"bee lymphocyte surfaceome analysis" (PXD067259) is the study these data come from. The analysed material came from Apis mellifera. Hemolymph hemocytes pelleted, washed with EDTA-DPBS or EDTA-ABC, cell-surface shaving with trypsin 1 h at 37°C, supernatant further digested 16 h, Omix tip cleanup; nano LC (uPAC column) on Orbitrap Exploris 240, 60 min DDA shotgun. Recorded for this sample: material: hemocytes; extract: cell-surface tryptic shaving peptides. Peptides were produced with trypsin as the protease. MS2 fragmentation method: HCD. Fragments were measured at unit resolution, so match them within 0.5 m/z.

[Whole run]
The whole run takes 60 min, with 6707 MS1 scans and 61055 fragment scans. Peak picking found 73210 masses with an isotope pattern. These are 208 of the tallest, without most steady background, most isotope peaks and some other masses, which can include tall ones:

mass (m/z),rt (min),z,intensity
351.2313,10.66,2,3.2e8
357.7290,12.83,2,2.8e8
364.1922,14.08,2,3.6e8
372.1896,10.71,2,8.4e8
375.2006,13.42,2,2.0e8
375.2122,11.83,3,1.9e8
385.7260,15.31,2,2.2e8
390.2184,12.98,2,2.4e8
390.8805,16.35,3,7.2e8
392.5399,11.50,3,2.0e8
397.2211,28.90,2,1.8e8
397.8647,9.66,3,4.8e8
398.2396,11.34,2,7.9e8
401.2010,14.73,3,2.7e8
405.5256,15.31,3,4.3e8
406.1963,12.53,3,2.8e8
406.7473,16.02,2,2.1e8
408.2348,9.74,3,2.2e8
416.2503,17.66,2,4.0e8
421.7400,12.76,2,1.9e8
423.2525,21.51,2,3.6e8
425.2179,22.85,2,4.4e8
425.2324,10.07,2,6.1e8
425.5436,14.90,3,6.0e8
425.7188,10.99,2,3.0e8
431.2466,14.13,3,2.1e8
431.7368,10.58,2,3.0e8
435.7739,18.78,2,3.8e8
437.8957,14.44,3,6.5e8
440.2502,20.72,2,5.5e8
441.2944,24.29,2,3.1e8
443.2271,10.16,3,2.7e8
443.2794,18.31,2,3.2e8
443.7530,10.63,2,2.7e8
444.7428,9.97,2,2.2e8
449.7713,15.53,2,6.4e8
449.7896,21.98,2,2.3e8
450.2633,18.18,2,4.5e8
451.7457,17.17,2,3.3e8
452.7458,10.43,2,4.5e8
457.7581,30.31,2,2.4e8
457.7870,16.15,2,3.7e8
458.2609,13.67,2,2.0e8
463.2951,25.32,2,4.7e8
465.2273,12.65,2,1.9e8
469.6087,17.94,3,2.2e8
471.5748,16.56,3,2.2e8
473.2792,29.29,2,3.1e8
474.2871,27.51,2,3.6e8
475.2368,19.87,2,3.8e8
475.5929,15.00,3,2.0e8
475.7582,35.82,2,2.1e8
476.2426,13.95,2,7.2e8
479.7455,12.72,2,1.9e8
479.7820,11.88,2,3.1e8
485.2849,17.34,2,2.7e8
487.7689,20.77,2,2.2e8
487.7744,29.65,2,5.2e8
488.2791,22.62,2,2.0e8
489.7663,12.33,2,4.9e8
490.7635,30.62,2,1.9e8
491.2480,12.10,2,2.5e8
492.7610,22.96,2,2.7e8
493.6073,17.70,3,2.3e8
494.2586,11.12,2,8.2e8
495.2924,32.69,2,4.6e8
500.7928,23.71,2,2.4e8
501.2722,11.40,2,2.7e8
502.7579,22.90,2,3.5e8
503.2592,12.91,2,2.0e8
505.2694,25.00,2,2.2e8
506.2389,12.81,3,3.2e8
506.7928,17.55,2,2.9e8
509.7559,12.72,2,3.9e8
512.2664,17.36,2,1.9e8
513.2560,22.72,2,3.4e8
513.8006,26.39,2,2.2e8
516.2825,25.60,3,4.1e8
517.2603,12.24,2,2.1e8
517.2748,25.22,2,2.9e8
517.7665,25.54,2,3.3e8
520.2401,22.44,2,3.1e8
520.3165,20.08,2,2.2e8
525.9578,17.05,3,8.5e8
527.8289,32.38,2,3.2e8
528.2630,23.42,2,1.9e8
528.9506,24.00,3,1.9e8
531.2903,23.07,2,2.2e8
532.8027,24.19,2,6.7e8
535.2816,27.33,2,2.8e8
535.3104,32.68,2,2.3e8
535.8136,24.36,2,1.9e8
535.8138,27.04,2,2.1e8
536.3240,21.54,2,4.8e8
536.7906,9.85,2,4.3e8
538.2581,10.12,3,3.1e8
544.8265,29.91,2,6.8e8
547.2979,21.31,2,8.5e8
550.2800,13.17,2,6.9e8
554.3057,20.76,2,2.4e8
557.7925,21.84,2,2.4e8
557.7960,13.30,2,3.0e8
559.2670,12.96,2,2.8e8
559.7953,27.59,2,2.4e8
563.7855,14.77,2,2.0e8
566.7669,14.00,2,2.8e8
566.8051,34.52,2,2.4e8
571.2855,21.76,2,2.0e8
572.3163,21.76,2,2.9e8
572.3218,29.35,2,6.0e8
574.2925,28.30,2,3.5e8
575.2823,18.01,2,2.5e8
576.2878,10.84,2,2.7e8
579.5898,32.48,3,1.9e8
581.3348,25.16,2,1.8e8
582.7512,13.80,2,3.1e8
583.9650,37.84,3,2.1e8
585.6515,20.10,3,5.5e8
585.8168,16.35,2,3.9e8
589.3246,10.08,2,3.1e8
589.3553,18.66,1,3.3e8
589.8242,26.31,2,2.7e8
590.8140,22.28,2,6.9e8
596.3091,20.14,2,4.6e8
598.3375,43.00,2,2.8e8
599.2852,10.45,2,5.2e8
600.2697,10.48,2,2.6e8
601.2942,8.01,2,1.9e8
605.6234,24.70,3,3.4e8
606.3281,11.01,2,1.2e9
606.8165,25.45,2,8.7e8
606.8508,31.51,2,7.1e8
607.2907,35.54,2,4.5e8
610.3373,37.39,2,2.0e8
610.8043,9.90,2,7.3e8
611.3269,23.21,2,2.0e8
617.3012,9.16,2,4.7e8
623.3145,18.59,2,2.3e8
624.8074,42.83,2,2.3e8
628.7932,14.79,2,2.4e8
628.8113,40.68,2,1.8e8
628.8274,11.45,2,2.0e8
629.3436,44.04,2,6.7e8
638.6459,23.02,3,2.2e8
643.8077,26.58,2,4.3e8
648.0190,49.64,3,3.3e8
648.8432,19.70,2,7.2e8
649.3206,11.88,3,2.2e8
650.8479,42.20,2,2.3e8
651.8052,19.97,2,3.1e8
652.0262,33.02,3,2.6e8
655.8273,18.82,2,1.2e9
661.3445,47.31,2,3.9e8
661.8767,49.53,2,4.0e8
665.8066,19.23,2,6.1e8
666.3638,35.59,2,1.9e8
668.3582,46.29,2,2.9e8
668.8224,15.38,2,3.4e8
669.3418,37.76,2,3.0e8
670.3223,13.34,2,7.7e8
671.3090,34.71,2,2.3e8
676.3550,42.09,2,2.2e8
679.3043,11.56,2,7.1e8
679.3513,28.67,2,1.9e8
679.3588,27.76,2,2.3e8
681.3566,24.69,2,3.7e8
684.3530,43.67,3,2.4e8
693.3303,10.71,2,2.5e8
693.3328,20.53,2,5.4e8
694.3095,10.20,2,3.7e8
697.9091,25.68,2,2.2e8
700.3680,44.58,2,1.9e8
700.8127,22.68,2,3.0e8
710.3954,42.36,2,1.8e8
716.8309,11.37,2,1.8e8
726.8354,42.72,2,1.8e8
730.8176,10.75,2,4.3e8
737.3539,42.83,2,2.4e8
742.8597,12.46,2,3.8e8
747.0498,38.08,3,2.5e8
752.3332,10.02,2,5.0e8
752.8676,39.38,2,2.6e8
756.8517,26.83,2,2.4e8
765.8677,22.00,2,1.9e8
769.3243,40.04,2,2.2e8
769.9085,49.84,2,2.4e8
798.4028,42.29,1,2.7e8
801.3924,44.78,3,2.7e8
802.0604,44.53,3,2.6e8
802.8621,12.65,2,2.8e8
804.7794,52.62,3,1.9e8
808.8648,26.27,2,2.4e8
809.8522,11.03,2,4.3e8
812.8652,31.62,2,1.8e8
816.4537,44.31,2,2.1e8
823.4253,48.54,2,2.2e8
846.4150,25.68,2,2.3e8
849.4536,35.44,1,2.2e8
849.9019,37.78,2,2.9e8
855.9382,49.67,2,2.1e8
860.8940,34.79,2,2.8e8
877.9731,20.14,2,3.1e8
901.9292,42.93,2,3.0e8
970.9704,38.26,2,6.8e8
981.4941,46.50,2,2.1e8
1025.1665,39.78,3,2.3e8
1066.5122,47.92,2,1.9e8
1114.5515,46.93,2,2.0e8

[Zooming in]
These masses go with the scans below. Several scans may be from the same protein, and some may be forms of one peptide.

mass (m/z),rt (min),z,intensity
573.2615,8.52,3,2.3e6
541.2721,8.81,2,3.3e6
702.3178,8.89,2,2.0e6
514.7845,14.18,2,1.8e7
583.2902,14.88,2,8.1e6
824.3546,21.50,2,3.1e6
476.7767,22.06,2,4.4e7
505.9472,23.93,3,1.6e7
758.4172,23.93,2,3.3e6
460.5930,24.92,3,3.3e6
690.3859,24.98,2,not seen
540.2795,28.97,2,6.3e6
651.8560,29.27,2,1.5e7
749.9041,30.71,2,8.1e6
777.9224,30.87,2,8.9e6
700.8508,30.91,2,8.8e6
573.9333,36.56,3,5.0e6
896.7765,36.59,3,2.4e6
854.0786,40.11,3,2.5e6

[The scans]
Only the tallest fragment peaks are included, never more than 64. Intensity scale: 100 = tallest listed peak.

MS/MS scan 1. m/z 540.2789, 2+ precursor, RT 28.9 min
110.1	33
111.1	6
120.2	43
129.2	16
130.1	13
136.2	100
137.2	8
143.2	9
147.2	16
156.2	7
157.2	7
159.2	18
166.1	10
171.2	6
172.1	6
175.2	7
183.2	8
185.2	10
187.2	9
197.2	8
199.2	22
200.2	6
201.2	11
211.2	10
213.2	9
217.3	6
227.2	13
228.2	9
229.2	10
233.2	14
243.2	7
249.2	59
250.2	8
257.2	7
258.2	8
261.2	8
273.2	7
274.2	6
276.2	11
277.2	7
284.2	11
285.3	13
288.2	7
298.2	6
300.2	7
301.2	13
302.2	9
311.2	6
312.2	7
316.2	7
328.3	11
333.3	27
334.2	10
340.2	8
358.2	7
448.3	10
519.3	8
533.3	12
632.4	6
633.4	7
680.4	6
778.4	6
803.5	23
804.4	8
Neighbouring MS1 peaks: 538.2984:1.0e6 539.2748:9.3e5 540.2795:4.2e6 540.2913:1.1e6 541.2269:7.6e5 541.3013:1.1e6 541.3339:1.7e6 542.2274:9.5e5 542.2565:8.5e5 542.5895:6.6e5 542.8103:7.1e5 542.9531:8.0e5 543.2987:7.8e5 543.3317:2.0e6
Proposed peptide: YIGNLADWK (confident, 99%)
Protein: PC4 and SFRS1-interacting protein (552332, A0A7M7RBI0)
Marked peaks: y1-H2O 129.2, y1 147.2, imm. W 159.2, a2 249.2, b2 277.2, y2 333.3, b3 334.2, y3 or b4 448.3, y4 519.3, y7 803.5, y7 M+1 804.4

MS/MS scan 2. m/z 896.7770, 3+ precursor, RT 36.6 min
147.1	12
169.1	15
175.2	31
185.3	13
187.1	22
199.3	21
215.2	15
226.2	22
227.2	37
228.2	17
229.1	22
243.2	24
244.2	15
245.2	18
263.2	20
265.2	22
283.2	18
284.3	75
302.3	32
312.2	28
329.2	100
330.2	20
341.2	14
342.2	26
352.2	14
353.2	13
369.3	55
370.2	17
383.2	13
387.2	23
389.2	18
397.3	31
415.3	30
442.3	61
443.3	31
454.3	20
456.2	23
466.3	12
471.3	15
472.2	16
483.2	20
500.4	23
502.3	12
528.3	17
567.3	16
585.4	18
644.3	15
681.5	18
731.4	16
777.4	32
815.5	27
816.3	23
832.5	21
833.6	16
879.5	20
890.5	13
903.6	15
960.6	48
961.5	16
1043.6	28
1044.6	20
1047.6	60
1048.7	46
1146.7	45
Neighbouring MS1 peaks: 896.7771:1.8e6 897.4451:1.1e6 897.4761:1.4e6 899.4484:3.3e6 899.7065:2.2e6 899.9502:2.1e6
Proposed peptide: KNNLDETPMLEGTVVSGATSSDIPGR (confident, 99%)
Protein: PC4 and SFRS1-interacting protein (552332, A0A7M7RBI0)
Marked peaks: y1 175.2, a2 or y2-NH3 215.2, b2-NH3 226.2, b2 243.2, y3 329.2, y4 442.3, b5-H2O 567.3, b5 585.4, y6 644.3, y7 731.4, b7 815.5, y8 832.5, y9 903.6, y10 960.6, y10 M+1 961.5, b9 1043.6, b9 M+1 1044.6, y11 1047.6, y11 M+1 1048.7, y12 1146.7

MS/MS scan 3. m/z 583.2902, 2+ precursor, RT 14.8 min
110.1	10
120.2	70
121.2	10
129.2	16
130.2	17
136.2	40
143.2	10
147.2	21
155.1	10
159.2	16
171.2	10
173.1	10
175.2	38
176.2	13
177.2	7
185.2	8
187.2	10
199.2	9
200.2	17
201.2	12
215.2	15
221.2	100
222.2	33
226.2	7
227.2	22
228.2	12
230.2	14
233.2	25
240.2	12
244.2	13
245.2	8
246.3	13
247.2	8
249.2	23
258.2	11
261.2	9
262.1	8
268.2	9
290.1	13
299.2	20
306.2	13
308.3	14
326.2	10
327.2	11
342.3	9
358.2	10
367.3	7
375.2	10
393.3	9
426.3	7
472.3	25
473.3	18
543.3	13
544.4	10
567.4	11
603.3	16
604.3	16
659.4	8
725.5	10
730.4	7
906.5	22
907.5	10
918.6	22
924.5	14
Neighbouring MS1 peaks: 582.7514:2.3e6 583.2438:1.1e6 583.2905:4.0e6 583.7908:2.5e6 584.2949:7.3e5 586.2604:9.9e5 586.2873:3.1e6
Proposed peptide: TFSTADAPEVK (confident, 99%)
Protein: PC4 and SFRS1-interacting protein (552332, A0A7M7RBI0)
Marked peaks: imm. F 120.2, y1-H2O 129.2, y1-NH3 130.2, y1 147.2, a2 221.2, y2 246.3, b2 249.2, a3 308.3, y3-NH3 358.2, y3 375.2, y4 472.3, y5 543.3

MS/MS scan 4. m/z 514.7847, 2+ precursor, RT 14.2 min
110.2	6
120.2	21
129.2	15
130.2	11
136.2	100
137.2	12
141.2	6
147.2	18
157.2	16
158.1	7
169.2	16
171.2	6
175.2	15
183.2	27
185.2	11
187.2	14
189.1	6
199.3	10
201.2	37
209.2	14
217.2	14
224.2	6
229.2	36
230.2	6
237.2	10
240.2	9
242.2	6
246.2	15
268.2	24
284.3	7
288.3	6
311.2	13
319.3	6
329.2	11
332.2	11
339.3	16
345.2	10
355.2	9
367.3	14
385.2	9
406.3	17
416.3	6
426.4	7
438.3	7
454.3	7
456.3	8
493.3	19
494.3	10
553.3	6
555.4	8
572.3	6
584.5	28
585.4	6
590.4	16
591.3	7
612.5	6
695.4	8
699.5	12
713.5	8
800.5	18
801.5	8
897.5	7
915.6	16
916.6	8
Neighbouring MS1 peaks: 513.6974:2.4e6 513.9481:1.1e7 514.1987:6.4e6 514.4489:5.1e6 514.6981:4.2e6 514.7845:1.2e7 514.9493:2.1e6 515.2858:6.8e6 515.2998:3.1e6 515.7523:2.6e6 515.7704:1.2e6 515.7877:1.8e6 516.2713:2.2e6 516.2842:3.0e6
Proposed peptide: LDTDAPAVVK (confident, 99%)
Protein: PC4 and SFRS1-interacting protein (552332, A0A7M7RBI0)
Marked peaks: y1-H2O 129.2, y1 147.2, a2 201.2, b2 229.2, y2 246.2, y3 345.2, y4 416.3, y6 584.5, y7 699.5, y8 800.5, y8 M+1 801.5, y9-H2O 897.5, y9 915.6, y9 M+1 916.6

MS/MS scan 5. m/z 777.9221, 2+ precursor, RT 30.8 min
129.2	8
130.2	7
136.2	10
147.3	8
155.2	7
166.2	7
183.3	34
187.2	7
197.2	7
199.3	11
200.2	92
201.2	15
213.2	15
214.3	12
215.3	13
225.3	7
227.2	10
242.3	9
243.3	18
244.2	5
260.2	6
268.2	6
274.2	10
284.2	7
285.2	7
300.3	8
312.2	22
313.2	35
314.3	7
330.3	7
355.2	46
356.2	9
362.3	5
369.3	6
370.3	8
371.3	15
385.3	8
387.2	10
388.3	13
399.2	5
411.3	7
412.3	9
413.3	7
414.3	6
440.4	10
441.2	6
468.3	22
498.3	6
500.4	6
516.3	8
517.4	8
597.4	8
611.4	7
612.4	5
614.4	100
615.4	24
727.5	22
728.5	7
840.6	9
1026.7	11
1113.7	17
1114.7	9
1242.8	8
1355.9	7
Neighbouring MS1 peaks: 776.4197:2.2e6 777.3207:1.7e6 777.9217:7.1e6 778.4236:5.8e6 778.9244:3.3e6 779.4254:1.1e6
Proposed peptide: AQLESGEILPEQIK (confident, 99%)
Protein: PC4 and SFRS1-interacting protein (552332, A0A7M7RBI0)
Marked peaks: y1-H2O 129.2, y1 147.3, b2-NH3 183.3, b2 200.2, y2-H2O 242.3, y2-NH3 243.3, y2 260.2, a3 285.2, b3 313.2, y3-H2O 370.3, y3-NH3 371.3, y3 388.3, y4-NH3 500.4, y4 517.4, y5-NH3 597.4, y5 614.4, y5 M+1 615.4, y6 727.5, y6 M+1 728.5, y7 840.6, y9 1026.7, y10 1113.7, y10 M+1 1114.7, y11 1242.8, y12 1355.9

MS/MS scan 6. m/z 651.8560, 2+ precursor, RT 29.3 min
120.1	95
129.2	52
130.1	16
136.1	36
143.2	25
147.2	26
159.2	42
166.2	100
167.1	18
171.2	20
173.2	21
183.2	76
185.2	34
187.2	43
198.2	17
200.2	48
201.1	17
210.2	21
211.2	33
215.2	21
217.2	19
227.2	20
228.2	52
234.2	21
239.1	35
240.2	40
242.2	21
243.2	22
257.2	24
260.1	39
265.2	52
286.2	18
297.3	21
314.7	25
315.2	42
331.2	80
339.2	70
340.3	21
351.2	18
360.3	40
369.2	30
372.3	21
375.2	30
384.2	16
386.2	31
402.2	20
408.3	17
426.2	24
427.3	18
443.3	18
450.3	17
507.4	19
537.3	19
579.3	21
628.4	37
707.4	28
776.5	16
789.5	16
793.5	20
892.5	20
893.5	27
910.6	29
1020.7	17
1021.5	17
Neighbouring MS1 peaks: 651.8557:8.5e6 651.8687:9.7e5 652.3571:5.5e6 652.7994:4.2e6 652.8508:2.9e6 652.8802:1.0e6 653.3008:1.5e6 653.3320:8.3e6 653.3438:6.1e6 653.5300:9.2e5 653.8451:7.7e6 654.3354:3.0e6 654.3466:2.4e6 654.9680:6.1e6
Proposed peptide: QKEPIQSVQVF (confident, 99%)
Protein: Small ribosomal subunit protein uS9 (726439, A0A7M7G070)
Marked peaks: imm. F 120.1, y1 166.2, b2-H2O 239.1, b2-NH3 240.2, b2 257.2, y2 265.2, b3-NH3 369.2, y3-H2O 375.2, b3 386.2, y6 707.4, b7-H2O 793.5, b8-H2O 892.5, b8-NH3 893.5, b8 910.6, b9-H2O 1020.7, b9-NH3 1021.5

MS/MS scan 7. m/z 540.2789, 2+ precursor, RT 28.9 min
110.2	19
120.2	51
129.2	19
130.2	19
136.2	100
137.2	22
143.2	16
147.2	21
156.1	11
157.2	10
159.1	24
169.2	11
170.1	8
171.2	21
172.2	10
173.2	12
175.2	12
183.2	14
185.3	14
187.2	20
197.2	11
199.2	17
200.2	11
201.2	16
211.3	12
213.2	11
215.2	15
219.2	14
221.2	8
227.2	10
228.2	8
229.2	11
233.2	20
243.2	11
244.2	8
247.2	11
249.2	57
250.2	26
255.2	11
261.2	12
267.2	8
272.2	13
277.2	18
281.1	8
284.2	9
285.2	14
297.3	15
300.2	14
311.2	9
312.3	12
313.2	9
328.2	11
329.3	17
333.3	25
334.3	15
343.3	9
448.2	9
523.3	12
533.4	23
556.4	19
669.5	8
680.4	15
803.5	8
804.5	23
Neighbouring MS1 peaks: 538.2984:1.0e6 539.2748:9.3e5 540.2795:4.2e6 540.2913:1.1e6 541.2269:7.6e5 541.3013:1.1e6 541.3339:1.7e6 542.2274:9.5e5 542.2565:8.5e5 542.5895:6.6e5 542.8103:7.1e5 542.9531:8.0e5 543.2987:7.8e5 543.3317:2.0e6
Same precursor as scan 1 and at about the same time. The peaks in common include that scan's b2, y1, y2 and y7.
Proposed peptide: YIGNLADWK (likely, 80%); or NEGVFSLWK (unlikely, 5%)
Protein: PC4 and SFRS1-interacting protein (552332, A0A7M7RBI0), if the peptide is right
Marked peaks under the best match: y1-H2O 129.2, y1-NH3 130.2, y1 147.2, imm. W 159.1, a2 249.2, b2 277.2, y2 333.3, y3 or b4 448.2, y7 803.5

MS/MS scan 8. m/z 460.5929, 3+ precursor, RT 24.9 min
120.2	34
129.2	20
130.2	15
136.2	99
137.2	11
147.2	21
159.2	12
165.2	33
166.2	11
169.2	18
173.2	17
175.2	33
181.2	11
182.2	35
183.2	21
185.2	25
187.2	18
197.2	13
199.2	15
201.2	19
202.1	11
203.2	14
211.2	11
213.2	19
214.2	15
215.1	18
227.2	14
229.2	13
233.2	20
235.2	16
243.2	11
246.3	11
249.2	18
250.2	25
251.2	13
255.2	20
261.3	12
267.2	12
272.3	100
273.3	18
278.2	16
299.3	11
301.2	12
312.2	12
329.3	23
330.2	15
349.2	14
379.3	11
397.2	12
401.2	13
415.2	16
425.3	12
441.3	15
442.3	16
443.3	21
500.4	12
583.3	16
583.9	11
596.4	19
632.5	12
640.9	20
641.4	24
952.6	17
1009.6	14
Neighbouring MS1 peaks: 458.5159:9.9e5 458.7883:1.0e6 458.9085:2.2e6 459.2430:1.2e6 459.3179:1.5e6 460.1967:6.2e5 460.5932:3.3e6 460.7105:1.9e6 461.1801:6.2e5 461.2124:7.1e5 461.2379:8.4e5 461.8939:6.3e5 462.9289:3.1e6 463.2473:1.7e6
Proposed peptide: VN[+0.9840]GRPLELVEPR (likely, 80%)
Protein: Small ribosomal subunit protein uS9 (726439, A0A7M7G070), if the peptide is right
Marked peaks: y1 175.2, a2 187.2, b2-H2O 197.2, b2 215.1, b3-NH3 or y2-NH3 255.2, y2 272.3, y3 401.2, y4 500.4, y10²⁺ 583.3, y5-NH3 596.4, y11²⁺ 640.9, y8 952.6

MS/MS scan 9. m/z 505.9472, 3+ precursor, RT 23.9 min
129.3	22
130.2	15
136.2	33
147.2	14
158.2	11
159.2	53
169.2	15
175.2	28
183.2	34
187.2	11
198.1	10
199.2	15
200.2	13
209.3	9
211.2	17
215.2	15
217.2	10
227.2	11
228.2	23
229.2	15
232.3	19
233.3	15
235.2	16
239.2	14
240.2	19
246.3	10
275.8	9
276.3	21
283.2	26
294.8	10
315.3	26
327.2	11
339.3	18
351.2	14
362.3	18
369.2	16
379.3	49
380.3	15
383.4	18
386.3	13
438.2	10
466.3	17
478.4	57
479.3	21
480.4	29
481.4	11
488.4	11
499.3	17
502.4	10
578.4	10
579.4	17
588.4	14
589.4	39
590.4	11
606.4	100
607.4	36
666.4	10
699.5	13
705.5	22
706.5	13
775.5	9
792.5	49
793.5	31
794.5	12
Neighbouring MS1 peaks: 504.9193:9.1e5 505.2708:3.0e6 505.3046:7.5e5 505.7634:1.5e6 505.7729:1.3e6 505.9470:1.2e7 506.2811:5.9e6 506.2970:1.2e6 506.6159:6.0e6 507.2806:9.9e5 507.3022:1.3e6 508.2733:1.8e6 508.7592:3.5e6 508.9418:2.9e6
Compared with scan 6, the neutral mass is about 213.12 Da heavier. Shared peaks include that scan's b3. Shifted by that mass: that scan's y1 to 379.3 (y3 here), y2 to 478.4 (y4 here).
Proposed peptide: QKEPIQSVQVFGR (confident, 99%)
Protein: Small ribosomal subunit protein uS9 (726439, A0A7M7G070)
Marked peaks: b2²⁺ 129.3, y1-NH3 158.2, y1 175.2, y2-NH3 215.2, y2 232.3, b2-H2O 239.2, y3-NH3 362.3, b3-NH3 369.2, y3 379.3, y3 M+1 380.3, b3 386.3, b4-NH3 466.3, y4 478.4, y4 M+1 479.3, b5-NH3 579.4, y5-H2O 588.4, y5-NH3 589.4, y5-NH3 M+1 590.4, y5 606.4, y5 M+1 607.4, y6 705.5, y7 792.5, y7 M+1 793.5

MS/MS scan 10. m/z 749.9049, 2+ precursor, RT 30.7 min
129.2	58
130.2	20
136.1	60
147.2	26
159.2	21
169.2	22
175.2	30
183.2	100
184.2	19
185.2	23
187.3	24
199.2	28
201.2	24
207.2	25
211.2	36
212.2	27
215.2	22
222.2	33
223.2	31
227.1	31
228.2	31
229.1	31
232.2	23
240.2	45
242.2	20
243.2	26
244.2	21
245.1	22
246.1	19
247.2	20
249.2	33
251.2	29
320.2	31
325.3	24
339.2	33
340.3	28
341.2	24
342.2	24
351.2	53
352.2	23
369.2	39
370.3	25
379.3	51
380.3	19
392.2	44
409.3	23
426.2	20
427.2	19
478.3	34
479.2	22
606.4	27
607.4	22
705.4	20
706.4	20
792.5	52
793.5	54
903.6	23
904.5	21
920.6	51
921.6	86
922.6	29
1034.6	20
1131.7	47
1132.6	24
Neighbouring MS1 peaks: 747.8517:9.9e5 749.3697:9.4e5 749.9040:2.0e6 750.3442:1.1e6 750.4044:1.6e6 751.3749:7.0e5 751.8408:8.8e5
Relative to scan 9, this peptide measures about 17.02 Da lighter. Shared peaks include scan 9's y1, y2, y3, y4, y5, y6 and y7. Shifted by that mass: that scan's b3 to 369.2.
Proposed peptide: [-17.0265]-QKEPIQSVQVFGR (confident, 99%)
Protein: Small ribosomal subunit protein uS9 (726439, A0A7M7G070)
Marked peaks: y1 175.2, y2-NH3 215.2, b2-H2O 222.2, y2 232.2, b2 240.2, b3-H2O 351.2, b3 369.2, y3 379.3, y3 M+1 380.3, y4 478.3, y5 606.4, y6 705.4, y7 792.5, y8-NH3 903.6, y8 920.6

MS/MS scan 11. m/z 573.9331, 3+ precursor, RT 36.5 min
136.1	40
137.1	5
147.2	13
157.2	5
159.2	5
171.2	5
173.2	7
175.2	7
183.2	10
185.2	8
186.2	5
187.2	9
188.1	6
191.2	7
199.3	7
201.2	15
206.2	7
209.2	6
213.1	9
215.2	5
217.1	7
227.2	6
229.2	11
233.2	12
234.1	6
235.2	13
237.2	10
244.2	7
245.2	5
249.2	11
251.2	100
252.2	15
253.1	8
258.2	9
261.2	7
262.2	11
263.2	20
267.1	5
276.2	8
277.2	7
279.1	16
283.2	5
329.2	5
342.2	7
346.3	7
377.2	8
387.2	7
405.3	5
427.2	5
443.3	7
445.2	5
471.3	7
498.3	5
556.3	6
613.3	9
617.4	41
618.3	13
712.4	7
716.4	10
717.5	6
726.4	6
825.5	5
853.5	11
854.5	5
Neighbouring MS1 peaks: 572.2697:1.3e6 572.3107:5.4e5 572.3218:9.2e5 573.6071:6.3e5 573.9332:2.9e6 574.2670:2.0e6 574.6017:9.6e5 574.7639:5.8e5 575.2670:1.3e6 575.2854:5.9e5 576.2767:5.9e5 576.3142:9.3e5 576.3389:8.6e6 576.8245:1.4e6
Proposed peptide: DYLDFNVHVPDEEK (probable, 90%)
Protein: PC4 and SFRS1-interacting protein (552332, A0A7M7RBI0)
Marked peaks: imm. Y 136.1, y1 147.2, a2 251.2, y2-H2O 258.2, y2 276.2, b2 279.1, y3-H2O 387.2, y3 405.3, y7²⁺ 427.2, y5 617.4, y5 M+1 618.3, y6 716.4, y6 M+1 717.5, y7 853.5, y7 M+1 854.5

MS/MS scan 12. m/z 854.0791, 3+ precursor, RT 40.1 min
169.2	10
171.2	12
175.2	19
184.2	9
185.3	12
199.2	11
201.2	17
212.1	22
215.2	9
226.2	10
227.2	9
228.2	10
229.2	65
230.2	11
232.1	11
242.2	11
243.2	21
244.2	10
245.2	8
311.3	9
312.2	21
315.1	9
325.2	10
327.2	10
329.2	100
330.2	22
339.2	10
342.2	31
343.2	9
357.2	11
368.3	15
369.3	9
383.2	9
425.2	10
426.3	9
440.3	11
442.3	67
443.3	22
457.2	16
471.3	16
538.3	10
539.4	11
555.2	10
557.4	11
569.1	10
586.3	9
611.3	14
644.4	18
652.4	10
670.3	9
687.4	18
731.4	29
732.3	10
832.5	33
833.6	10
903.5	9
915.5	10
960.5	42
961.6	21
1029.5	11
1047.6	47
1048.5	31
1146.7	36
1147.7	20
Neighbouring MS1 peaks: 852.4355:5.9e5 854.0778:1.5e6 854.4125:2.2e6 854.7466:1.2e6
Compared with scan 2, this peptide measures about 128.09 Da lighter. Shared peaks include that scan's y4, y6, y7, y8, y9, y10, y11 and y12. Moved by the same mass: that scan's b5 to 457.2 (b4 here), b7 to 687.4 (b6 here), b9 to 915.5 (b8 here).
Proposed peptide: NNLDETPMLEGTVVSGATSSDIPGR (confident, 99%)
Protein: PC4 and SFRS1-interacting protein (552332, A0A7M7RBI0)
Marked peaks: y1 175.2, a2 201.2, b2-NH3 212.1, y2-NH3 215.2, b2 229.2, y2 232.1, y3-H2O 311.3, y3-NH3 312.2, b3-NH3 325.2, y3 329.2, b3 342.2, y4 442.3, y4 M+1 443.3, b4 457.2, y5-H2O 539.4, y5 557.4, b5 586.3, y6 644.4, b6 687.4, y7 731.4, y7 M+1 732.3, y8 832.5, y8 M+1 833.6, y9 903.5, b8 915.5, y10 960.5, y10 M+1 961.6, y11-H2O 1029.5, y11 1047.6, y11 M+1 1048.5, y12 1146.7, y12 M+1 1147.7

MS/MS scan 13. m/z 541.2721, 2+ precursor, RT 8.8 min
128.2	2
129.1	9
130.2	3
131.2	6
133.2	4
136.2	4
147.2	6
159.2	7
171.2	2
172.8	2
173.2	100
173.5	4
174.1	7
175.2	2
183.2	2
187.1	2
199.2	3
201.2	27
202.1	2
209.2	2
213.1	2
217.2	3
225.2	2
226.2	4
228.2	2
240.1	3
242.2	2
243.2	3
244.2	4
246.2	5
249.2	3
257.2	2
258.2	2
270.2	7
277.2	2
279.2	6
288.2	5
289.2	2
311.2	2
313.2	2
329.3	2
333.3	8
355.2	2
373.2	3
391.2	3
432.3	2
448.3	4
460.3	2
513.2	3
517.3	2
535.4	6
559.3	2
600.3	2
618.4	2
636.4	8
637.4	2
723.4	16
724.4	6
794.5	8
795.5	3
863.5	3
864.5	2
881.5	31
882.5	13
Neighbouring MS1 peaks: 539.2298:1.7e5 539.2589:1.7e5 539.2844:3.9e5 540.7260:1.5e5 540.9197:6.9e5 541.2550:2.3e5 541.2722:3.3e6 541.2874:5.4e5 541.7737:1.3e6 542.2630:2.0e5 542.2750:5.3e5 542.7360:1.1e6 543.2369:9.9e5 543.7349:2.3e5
Proposed peptide: SLSASTSDSVK (confident, 99%)
Protein: PC4 and SFRS1-interacting protein (552332, A0A7M7RBI0)
Marked peaks: y1-H2O 129.1, y1 147.2, a2 173.2, b2 201.2, y2-H2O 228.2, y2 246.2, b3-H2O 270.2, b3 288.2, y3 333.3, y4 448.3, y5 535.4, y6-H2O 618.4, y6 636.4, y6 M+1 637.4, y7 723.4, y7 M+1 724.4, y8 794.5, y8 M+1 795.5, y9-H2O 863.5, y9-H2O M+1 864.5, y9 881.5, y9 M+1 882.5

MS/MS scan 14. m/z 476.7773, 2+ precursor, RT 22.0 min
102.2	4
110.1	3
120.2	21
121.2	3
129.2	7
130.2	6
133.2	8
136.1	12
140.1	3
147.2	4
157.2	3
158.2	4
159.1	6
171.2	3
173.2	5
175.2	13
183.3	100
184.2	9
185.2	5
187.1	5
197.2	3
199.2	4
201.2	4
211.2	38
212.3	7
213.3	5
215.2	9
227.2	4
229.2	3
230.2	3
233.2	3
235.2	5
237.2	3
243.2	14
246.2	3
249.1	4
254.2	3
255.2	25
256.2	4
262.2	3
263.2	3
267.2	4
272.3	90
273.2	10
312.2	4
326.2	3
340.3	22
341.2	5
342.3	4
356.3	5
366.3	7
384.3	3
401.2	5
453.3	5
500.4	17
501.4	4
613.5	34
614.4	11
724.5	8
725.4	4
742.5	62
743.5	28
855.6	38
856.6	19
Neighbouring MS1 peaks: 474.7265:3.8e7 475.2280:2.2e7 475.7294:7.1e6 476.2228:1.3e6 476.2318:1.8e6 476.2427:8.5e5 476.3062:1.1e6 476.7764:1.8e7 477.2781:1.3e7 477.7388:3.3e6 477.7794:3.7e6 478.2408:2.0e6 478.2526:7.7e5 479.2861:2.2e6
Proposed peptide: PLELVEPR (confident, 99%)
Protein: Small ribosomal subunit protein uS9 (726439, A0A7M7G070)
Marked peaks: y1-H2O 157.2, y1-NH3 158.2, y1 175.2, a2 183.3, b2 211.2, y2-H2O 254.2, y2-NH3 255.2, y2 272.3, a3 312.2, b3 340.3, y3-NH3 384.3, b4 453.3, y4 500.4, y4 M+1 501.4, y5 613.5, y5 M+1 614.4, y6-H2O 724.5, y6 742.5, y6 M+1 743.5, y7 855.6, y7 M+1 856.6

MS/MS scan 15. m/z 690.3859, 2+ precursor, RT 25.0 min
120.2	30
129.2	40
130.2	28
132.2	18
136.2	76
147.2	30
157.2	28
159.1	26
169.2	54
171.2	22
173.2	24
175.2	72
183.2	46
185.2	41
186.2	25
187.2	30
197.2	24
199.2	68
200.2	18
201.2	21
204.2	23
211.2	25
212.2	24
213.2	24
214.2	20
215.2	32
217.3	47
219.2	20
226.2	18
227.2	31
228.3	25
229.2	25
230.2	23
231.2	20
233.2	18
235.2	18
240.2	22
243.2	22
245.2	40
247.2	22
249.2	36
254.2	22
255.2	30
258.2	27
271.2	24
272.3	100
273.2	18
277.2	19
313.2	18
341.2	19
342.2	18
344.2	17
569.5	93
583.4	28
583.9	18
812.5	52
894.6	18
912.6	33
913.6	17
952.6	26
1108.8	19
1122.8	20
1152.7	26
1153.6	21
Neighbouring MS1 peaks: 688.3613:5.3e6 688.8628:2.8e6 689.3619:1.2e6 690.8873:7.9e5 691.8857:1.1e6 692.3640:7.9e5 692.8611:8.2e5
Proposed peptide: VN[+0.9840]GRPLELVEPR (unlikely, 25%); or VQQLVKEFFGGK (unlikely, 10%)
Protein: Small ribosomal subunit protein uS9 (726439, A0A7M7G070), if the peptide is right
Marked peaks under the best match: y1-H2O 157.2, y1 175.2, a2 187.2, b2-H2O 197.2, b2 215.2, b3-H2O or y2-H2O 254.2, b3-NH3 or y2-NH3 255.2, y2 or b3 272.3, y10²⁺ 583.4, y8 952.6, y9 or b10 1108.8

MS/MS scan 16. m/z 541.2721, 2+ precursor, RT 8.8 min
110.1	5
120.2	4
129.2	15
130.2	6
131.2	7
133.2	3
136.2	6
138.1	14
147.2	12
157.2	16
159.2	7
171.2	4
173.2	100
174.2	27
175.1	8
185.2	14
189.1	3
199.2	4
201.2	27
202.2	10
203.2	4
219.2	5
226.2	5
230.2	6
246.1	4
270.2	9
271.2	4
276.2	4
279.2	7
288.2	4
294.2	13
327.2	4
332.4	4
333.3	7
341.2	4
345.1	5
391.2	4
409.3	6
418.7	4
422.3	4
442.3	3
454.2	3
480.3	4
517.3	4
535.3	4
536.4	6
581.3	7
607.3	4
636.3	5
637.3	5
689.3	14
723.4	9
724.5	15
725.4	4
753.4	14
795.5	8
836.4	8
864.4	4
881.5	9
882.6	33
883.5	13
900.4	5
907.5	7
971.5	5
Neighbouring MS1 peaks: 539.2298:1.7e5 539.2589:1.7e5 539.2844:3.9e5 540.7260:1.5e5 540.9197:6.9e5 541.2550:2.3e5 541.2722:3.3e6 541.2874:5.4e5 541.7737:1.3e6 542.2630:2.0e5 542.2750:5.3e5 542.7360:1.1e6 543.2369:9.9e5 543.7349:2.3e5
The same precursor as scan 13 and at about the same time. The peaks in common include that scan's b3, y1, y2, y3, y5, y6, y7 and y9.
Proposed peptide: SLSASTSDSVK (confident, 99%)
Protein: PC4 and SFRS1-interacting protein (552332, A0A7M7RBI0)
Marked peaks: y1-H2O 129.2, y1 147.2, a2 173.2, b2 201.2, y2 246.1, b3-H2O 270.2, b3 288.2, y3 333.3, b4-H2O 341.2, y5-H2O 517.3, y5 535.3, y6 636.3, y7 723.4, b9 836.4, y9-NH3 864.4, y9 881.5, a10 907.5

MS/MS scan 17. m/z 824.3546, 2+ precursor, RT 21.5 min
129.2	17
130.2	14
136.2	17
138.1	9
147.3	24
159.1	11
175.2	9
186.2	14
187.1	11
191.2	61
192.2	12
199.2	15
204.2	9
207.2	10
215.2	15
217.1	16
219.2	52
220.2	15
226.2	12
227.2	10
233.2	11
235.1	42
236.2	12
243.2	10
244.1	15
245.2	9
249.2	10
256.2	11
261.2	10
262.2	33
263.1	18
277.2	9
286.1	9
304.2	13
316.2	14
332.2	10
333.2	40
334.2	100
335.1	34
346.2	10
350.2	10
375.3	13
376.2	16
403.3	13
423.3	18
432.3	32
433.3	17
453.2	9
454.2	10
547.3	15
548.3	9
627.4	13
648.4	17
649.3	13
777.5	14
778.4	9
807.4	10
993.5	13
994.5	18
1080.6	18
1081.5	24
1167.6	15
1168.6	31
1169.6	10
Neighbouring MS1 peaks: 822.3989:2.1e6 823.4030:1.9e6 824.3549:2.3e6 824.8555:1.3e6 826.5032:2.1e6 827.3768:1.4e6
Proposed peptide: FADFSSSEETDVADK (confident, 99%)
Protein: PC4 and SFRS1-interacting protein (552332, A0A7M7RBI0)
Marked peaks: y1-H2O 129.2, y1 147.3, a2 191.2, b2 219.2, y2 262.2, b3-H2O or y3-NH3 316.2, y3 333.2, b3 334.2, y4 432.3, a4 453.2, y5 547.3, a6 627.4, y6 648.4, y7 777.5, y7 M+1 778.4, y9 993.5, y10 1080.6, y11 1167.6

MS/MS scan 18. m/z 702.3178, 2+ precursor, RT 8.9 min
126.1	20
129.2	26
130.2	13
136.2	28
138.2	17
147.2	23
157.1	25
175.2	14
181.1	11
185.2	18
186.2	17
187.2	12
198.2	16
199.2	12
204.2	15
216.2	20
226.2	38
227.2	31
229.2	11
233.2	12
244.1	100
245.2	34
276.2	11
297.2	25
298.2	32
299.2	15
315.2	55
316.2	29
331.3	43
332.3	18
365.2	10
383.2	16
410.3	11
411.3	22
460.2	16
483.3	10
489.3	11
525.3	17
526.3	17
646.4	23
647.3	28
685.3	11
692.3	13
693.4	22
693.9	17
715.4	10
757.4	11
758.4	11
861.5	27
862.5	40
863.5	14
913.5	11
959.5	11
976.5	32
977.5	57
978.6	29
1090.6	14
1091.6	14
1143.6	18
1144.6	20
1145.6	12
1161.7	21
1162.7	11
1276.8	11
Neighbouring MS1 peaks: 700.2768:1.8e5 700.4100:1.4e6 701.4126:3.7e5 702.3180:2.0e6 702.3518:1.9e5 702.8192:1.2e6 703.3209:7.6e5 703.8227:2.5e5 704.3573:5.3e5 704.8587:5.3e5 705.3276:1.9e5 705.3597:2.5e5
Proposed peptide: QDALDSQGEESPK (confident, 98%)
Protein: PC4 and SFRS1-interacting protein (552332, A0A7M7RBI0)
Marked peaks: y1-H2O 129.2, y1 147.2, a2 216.2, b2-H2O or y2-H2O 226.2, b2 or y2 244.1, b3-H2O 297.2, b3-NH3 298.2, b3 315.2, y3 331.3, b4-H2O 410.3, b4-NH3 411.3, y4 460.2, b5-H2O 525.3, y6 646.4, parent-H2O²⁺ 693.4, y7-NH3 757.4, y8 861.5, y9 976.5, y11-NH3 or b11-NH3 1143.6

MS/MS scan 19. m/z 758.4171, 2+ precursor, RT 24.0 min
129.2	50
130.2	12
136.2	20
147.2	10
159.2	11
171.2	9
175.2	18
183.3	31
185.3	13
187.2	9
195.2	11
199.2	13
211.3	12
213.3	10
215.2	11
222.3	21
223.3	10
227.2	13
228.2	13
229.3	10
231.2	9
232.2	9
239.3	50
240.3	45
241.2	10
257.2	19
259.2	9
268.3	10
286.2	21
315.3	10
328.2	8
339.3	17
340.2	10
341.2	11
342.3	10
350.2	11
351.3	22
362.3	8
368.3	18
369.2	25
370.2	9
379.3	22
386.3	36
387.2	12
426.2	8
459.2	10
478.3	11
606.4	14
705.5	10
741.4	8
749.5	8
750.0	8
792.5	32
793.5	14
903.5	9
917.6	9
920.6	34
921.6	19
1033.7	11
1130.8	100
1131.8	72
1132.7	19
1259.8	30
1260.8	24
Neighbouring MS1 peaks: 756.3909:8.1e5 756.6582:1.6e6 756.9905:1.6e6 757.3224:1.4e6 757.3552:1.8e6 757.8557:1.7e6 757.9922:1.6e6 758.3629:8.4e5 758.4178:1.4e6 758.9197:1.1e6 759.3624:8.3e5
Same neutral mass as scan 9, in a different charge state and at about the same time. Shared peaks include that scan's b3, y1, y2, y3, y4, y5, y6 and y7.
Proposed peptide: QKEPIQSVQVFGR (confident, 99%)
Protein: Small ribosomal subunit protein uS9 (726439, A0A7M7G070)
Marked peaks: y1 175.2, y2-NH3 215.2, y2 232.2, b2-H2O 239.3, b2 257.2, y3-NH3 362.3, b3-H2O 368.3, b3-NH3 369.2, b3-NH3 M+1 370.2, y3 379.3, b3 386.3, b3 M+1 387.2, y4 478.3, y5 606.4, y6 705.5, parent-H2O²⁺ 749.5, y7 792.5, y8-NH3 903.5, y8 920.6, y8 M+1 921.6, y9 1033.7, y10 1130.8, y10 M+1 1131.8, y11 1259.8, y11 M+1 1260.8

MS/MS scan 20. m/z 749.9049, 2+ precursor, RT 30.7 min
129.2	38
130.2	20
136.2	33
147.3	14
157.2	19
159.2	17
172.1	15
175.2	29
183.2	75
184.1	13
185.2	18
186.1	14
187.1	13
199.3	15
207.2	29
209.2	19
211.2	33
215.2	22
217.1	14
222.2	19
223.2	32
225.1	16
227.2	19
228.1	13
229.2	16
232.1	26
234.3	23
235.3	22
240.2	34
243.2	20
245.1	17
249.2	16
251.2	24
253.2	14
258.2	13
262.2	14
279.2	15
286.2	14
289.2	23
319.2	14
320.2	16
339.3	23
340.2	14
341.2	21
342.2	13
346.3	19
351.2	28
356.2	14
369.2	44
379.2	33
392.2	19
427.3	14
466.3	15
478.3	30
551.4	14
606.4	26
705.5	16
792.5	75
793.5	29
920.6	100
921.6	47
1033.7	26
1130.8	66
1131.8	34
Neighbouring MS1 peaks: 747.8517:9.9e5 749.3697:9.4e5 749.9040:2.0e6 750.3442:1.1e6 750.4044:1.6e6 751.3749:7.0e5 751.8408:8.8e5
The same precursor as scan 10 and at about the same time. Recurring here: that scan's y1, y2, y3, y4, y5, y6, y7 and y8.
Proposed peptide: [-17.0265]-QKEPIQSVQVFGR (confident, 99%)
Protein: Small ribosomal subunit protein uS9 (726439, A0A7M7G070)
Marked peaks: y1-H2O 157.2, y1 175.2, y2-NH3 215.2, b2-H2O 222.2, b2-NH3 223.2, y2 232.1, b2 240.2, a3 341.2, b3-H2O 351.2, b3 369.2, y3 379.2, b4 466.3, y4 478.3, a5 551.4, y5 606.4, y6 705.5, y7 792.5, y7 M+1 793.5, y8 920.6, y8 M+1 921.6, y9 1033.7, y10 1130.8, y10 M+1 1131.8

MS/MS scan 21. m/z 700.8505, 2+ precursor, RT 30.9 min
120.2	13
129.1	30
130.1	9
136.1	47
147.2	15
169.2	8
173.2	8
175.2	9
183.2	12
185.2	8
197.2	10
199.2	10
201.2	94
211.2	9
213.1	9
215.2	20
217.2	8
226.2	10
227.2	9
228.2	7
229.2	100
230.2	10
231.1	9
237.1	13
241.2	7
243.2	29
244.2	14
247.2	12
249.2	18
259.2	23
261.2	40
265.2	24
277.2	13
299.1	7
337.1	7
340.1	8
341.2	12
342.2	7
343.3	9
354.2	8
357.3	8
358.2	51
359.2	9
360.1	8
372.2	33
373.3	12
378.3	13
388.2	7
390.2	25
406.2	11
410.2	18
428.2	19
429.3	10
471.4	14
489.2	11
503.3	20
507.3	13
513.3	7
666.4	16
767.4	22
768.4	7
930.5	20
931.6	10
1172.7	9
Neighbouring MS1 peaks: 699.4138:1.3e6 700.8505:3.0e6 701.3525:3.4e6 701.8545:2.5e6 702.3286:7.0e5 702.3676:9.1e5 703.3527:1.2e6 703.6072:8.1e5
Proposed peptide: VEELYTYIENK (confident, 99%)
Protein: PC4 and SFRS1-interacting protein (552332, A0A7M7RBI0)
Marked peaks: y1-H2O 129.1, imm. Y 136.1, y1 147.2, a2 201.2, b2-H2O 211.2, b2 229.2, y2-H2O 243.2, y2 261.2, b3-H2O 340.1, b3 358.2, b3 M+1 359.2, y3-H2O 372.2, y3 390.2, b4 471.4, y4 503.3, y8-H2O²⁺ 513.3, y5 666.4, y6 767.4, y6 M+1 768.4, y7 930.5, y7 M+1 931.6, y9 1172.7

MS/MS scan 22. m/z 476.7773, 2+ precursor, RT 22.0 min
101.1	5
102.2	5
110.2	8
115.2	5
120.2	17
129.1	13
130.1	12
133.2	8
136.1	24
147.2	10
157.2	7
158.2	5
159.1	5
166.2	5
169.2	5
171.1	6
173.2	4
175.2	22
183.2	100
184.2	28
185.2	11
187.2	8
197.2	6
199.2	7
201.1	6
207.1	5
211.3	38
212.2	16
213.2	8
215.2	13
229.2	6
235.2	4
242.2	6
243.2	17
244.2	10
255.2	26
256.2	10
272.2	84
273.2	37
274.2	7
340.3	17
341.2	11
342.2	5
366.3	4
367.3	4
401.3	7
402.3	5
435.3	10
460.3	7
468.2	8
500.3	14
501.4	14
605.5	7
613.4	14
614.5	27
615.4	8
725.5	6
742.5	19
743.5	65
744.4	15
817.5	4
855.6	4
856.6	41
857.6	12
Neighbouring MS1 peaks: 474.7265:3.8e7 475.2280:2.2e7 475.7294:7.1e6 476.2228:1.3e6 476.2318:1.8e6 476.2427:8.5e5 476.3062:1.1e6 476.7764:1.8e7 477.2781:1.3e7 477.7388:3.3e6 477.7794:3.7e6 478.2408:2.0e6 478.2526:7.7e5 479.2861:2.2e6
The same precursor as scan 14 and at about the same time. Shared peaks include scan 14's b2, b3, y1, y2, y4, y5, y6 and y7.
Proposed peptide: PLELVEPR (confident, 99%)
Protein: Small ribosomal subunit protein uS9 (726439, A0A7M7G070)
Marked peaks: y1-H2O 157.2, y1 175.2, a2 183.2, b2 211.3, y2-NH3 255.2, y2 272.2, b3 340.3, y3 401.3, b4-H2O 435.3, y4 500.3, y5 613.4, y6-NH3 725.5, y6 742.5, y7 855.6

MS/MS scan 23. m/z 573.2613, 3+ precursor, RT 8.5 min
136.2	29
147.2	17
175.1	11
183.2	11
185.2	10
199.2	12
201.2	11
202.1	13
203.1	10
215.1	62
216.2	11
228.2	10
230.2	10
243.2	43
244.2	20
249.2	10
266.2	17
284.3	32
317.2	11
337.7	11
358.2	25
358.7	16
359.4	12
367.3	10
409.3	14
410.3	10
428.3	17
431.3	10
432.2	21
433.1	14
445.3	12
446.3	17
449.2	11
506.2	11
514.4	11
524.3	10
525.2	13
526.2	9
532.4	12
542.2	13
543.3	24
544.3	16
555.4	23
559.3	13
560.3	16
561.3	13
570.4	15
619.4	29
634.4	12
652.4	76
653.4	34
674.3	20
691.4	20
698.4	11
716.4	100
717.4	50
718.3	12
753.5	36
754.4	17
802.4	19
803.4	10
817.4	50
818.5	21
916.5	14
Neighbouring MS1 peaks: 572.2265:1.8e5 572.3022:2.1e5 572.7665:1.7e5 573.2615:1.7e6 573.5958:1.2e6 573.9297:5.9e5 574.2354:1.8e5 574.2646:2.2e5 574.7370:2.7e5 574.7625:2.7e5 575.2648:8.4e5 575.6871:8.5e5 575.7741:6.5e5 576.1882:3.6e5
Proposed peptide: IEDSNDQVTPSTM[+15.9949]HK (confident, 99%)
Protein: PC4 and SFRS1-interacting protein (552332, A0A7M7RBI0)
Marked peaks: y1 147.2, a2 215.1, b2 243.2, y2-H2O 266.2, y2 284.3, b3 358.2, y6²⁺ 358.7, y7²⁺ 409.3, y3 431.3, b4 445.3, y4 532.4, b5 559.3, y5 619.4, b6 674.3, y6 716.4, y6 M+1 717.4, b7 802.4, b7 M+1 803.4, y7 817.4, y7 M+1 818.5, y8 916.5

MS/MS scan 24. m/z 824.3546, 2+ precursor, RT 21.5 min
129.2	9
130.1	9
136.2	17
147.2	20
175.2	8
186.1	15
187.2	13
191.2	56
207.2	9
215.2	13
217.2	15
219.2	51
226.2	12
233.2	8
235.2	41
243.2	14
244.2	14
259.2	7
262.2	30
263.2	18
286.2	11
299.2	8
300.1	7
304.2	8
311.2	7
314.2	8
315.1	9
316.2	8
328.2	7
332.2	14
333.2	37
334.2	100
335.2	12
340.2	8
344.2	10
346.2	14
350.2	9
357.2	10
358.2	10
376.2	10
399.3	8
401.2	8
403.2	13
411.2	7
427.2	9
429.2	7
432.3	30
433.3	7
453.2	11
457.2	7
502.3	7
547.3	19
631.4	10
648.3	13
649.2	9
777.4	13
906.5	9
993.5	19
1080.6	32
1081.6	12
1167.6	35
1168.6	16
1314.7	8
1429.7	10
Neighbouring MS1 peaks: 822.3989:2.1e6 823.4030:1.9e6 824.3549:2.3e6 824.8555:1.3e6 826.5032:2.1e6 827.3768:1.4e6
The same precursor as scan 17 and at about the same time. The peaks in common include scan 17's y3, y4, y5, y6, y7, y9, y10 and y11.
Proposed peptide: FADFSSSEETDVADK (confident, 99%)
Protein: PC4 and SFRS1-interacting protein (552332, A0A7M7RBI0)
Marked peaks: y1-H2O 129.2, y1-NH3 130.1, y1 147.2, a2 191.2, b2 219.2, y2-H2O 244.2, y2 262.2, y3-H2O 315.1, y3 333.2, b3 334.2, y4 432.3, y4 M+1 433.3, a4 453.2, y5 547.3, y6-NH3 631.4, y6 648.3, y7 777.4, y8 906.5, y9 993.5, y10 1080.6, y10 M+1 1081.6, y11 1167.6, y11 M+1 1168.6, y12 1314.7, y13 1429.7

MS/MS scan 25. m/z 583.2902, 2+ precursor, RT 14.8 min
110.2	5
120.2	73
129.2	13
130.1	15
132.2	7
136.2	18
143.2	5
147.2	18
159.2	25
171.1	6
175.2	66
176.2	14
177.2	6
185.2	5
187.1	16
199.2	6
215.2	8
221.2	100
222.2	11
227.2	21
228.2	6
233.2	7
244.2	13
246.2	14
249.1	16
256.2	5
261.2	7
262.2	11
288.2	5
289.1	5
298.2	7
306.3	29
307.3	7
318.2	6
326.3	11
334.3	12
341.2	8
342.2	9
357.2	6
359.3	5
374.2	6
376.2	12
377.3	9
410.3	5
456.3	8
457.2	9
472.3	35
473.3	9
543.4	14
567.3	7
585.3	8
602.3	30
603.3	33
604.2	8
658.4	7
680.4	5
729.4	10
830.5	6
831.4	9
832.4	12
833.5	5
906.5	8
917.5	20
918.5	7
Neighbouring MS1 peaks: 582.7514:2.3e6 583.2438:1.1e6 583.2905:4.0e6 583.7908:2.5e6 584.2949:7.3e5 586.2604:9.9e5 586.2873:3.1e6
The same precursor as scan 3 and at about the same time. The peaks in common include scan 3's b2, y1, y2, y4 and y5.
Proposed peptide: TFSTADAPEVK (confident, 99%)
Protein: PC4 and SFRS1-interacting protein (552332, A0A7M7RBI0)
Marked peaks: imm. F 120.2, y1-H2O 129.2, y1-NH3 130.1, y1 147.2, a2 221.2, y2 246.2, b2 249.1, b3-H2O 318.2, y3-H2O 357.2, y4 472.3, y4 M+1 473.3, y5 543.4, y6 658.4, y7 729.4, y8 830.5, y9 917.5, y9 M+1 918.5

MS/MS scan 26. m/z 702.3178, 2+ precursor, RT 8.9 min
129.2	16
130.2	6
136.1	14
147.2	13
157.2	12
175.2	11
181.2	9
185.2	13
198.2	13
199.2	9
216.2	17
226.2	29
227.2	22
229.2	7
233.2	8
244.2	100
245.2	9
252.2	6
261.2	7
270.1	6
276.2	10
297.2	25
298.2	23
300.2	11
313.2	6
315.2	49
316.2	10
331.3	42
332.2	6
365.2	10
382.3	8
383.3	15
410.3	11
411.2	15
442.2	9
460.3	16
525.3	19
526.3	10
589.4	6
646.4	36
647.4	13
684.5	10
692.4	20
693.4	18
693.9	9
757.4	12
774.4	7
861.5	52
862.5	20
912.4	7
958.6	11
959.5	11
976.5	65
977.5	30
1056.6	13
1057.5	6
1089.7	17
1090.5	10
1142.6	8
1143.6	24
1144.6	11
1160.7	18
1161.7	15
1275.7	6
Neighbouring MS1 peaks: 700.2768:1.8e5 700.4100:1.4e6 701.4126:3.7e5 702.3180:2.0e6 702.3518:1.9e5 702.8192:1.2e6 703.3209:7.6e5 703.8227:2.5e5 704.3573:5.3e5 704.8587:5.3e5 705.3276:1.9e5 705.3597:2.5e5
The same precursor as scan 18 and at about the same time. Shared peaks include scan 18's b3, y1, y3, y4, y6, y8 and y9.
Proposed peptide: QDALDSQGEESPK (confident, 99%)
Protein: PC4 and SFRS1-interacting protein (552332, A0A7M7RBI0)
Marked peaks: y1-H2O 129.2, y1 147.2, a2 216.2, b2-H2O 226.2, b2 or y2 244.2, b3-H2O 297.2, y3-H2O 313.2, b3 315.2, y3 331.3, b4-H2O 410.3, b4-NH3 411.2, y4-H2O 442.2, y4 460.3, b5-H2O 525.3, y5 589.4, y6 646.4, y6 M+1 647.4, y7-NH3 757.4, y7 774.4, y8 861.5, y8 M+1 862.5, y9 976.5, y9 M+1 977.5, b10-NH3 1056.6, b10-NH3 M+1 1057.5, y10 1089.7, y10 M+1 1090.5, y11-NH3 or b11-NH3 1143.6, y11 1160.7, y11 M+1 1161.7, y12 1275.7

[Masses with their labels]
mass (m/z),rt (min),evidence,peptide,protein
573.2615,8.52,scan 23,IEDSNDQVTPSTM[+15.9949]HK,PC4 and SFRS1-interacting protein (A0A7M7RBI0)
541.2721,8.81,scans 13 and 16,SLSASTSDSVK,PC4 and SFRS1-interacting protein (A0A7M7RBI0)
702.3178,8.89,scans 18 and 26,QDALDSQGEESPK,PC4 and SFRS1-interacting protein (A0A7M7RBI0)
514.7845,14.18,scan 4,LDTDAPAVVK,PC4 and SFRS1-interacting protein (A0A7M7RBI0)
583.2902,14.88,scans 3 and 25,TFSTADAPEVK,PC4 and SFRS1-interacting protein (A0A7M7RBI0)
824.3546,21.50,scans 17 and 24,FADFSSSEETDVADK,PC4 and SFRS1-interacting protein (A0A7M7RBI0)
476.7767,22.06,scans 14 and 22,PLELVEPR,Small ribosomal subunit protein uS9 (A0A7M7G070)
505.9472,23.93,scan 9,QKEPIQSVQVFGR,Small ribosomal subunit protein uS9 (A0A7M7G070)
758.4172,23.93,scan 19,QKEPIQSVQVFGR,Small ribosomal subunit protein uS9 (A0A7M7G070)
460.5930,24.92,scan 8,VN[+0.9840]GRPLELVEPR (uncertain),"Small ribosomal subunit protein uS9 (A0A7M7G070), if the peptide is right"
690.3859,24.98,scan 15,VN[+0.9840]GRPLELVEPR (only a guess),"Small ribosomal subunit protein uS9 (A0A7M7G070), if the peptide is right"
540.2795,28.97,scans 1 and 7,YIGNLADWK,PC4 and SFRS1-interacting protein (A0A7M7RBI0)
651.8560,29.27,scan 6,QKEPIQSVQVF,Small ribosomal subunit protein uS9 (A0A7M7G070)
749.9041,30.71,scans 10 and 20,[-17.0265]-QKEPIQSVQVFGR,Small ribosomal subunit protein uS9 (A0A7M7G070)
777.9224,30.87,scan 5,AQLESGEILPEQIK,PC4 and SFRS1-interacting protein (A0A7M7RBI0)
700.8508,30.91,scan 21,VEELYTYIENK,PC4 and SFRS1-interacting protein (A0A7M7RBI0)
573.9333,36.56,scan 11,DYLDFNVHVPDEEK,PC4 and SFRS1-interacting protein (A0A7M7RBI0)
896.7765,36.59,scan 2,KNNLDETPMLEGTVVSGATSSDIPGR,PC4 and SFRS1-interacting protein (A0A7M7RBI0)
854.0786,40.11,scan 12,NNLDETPMLEGTVVSGATSSDIPGR,PC4 and SFRS1-interacting protein (A0A7M7RBI0)

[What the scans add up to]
- Scans 1, 2, 3, 4, 5, 11, 12, 13, 16, 17, 18, 21, 23, 24, 25 and 26: 12 peptides of PC4 and SFRS1-interacting protein (552332, A0A7M7RBI0). These scans cover residues 56-66, 147-157, 165-188, 203-217, 229-243, 250-275, 321-348, 427-435 and 524-533 of its 549 residues. Scan 7 may belong here too.
- Scans 6, 9, 10, 14, 19, 20 and 22: 3 peptides of Small ribosomal subunit protein uS9 (726439, A0A7M7G070). These scans cover residues 5-17 and 40-47 of its 148 residues. Scans 8 and 15 may belong here too.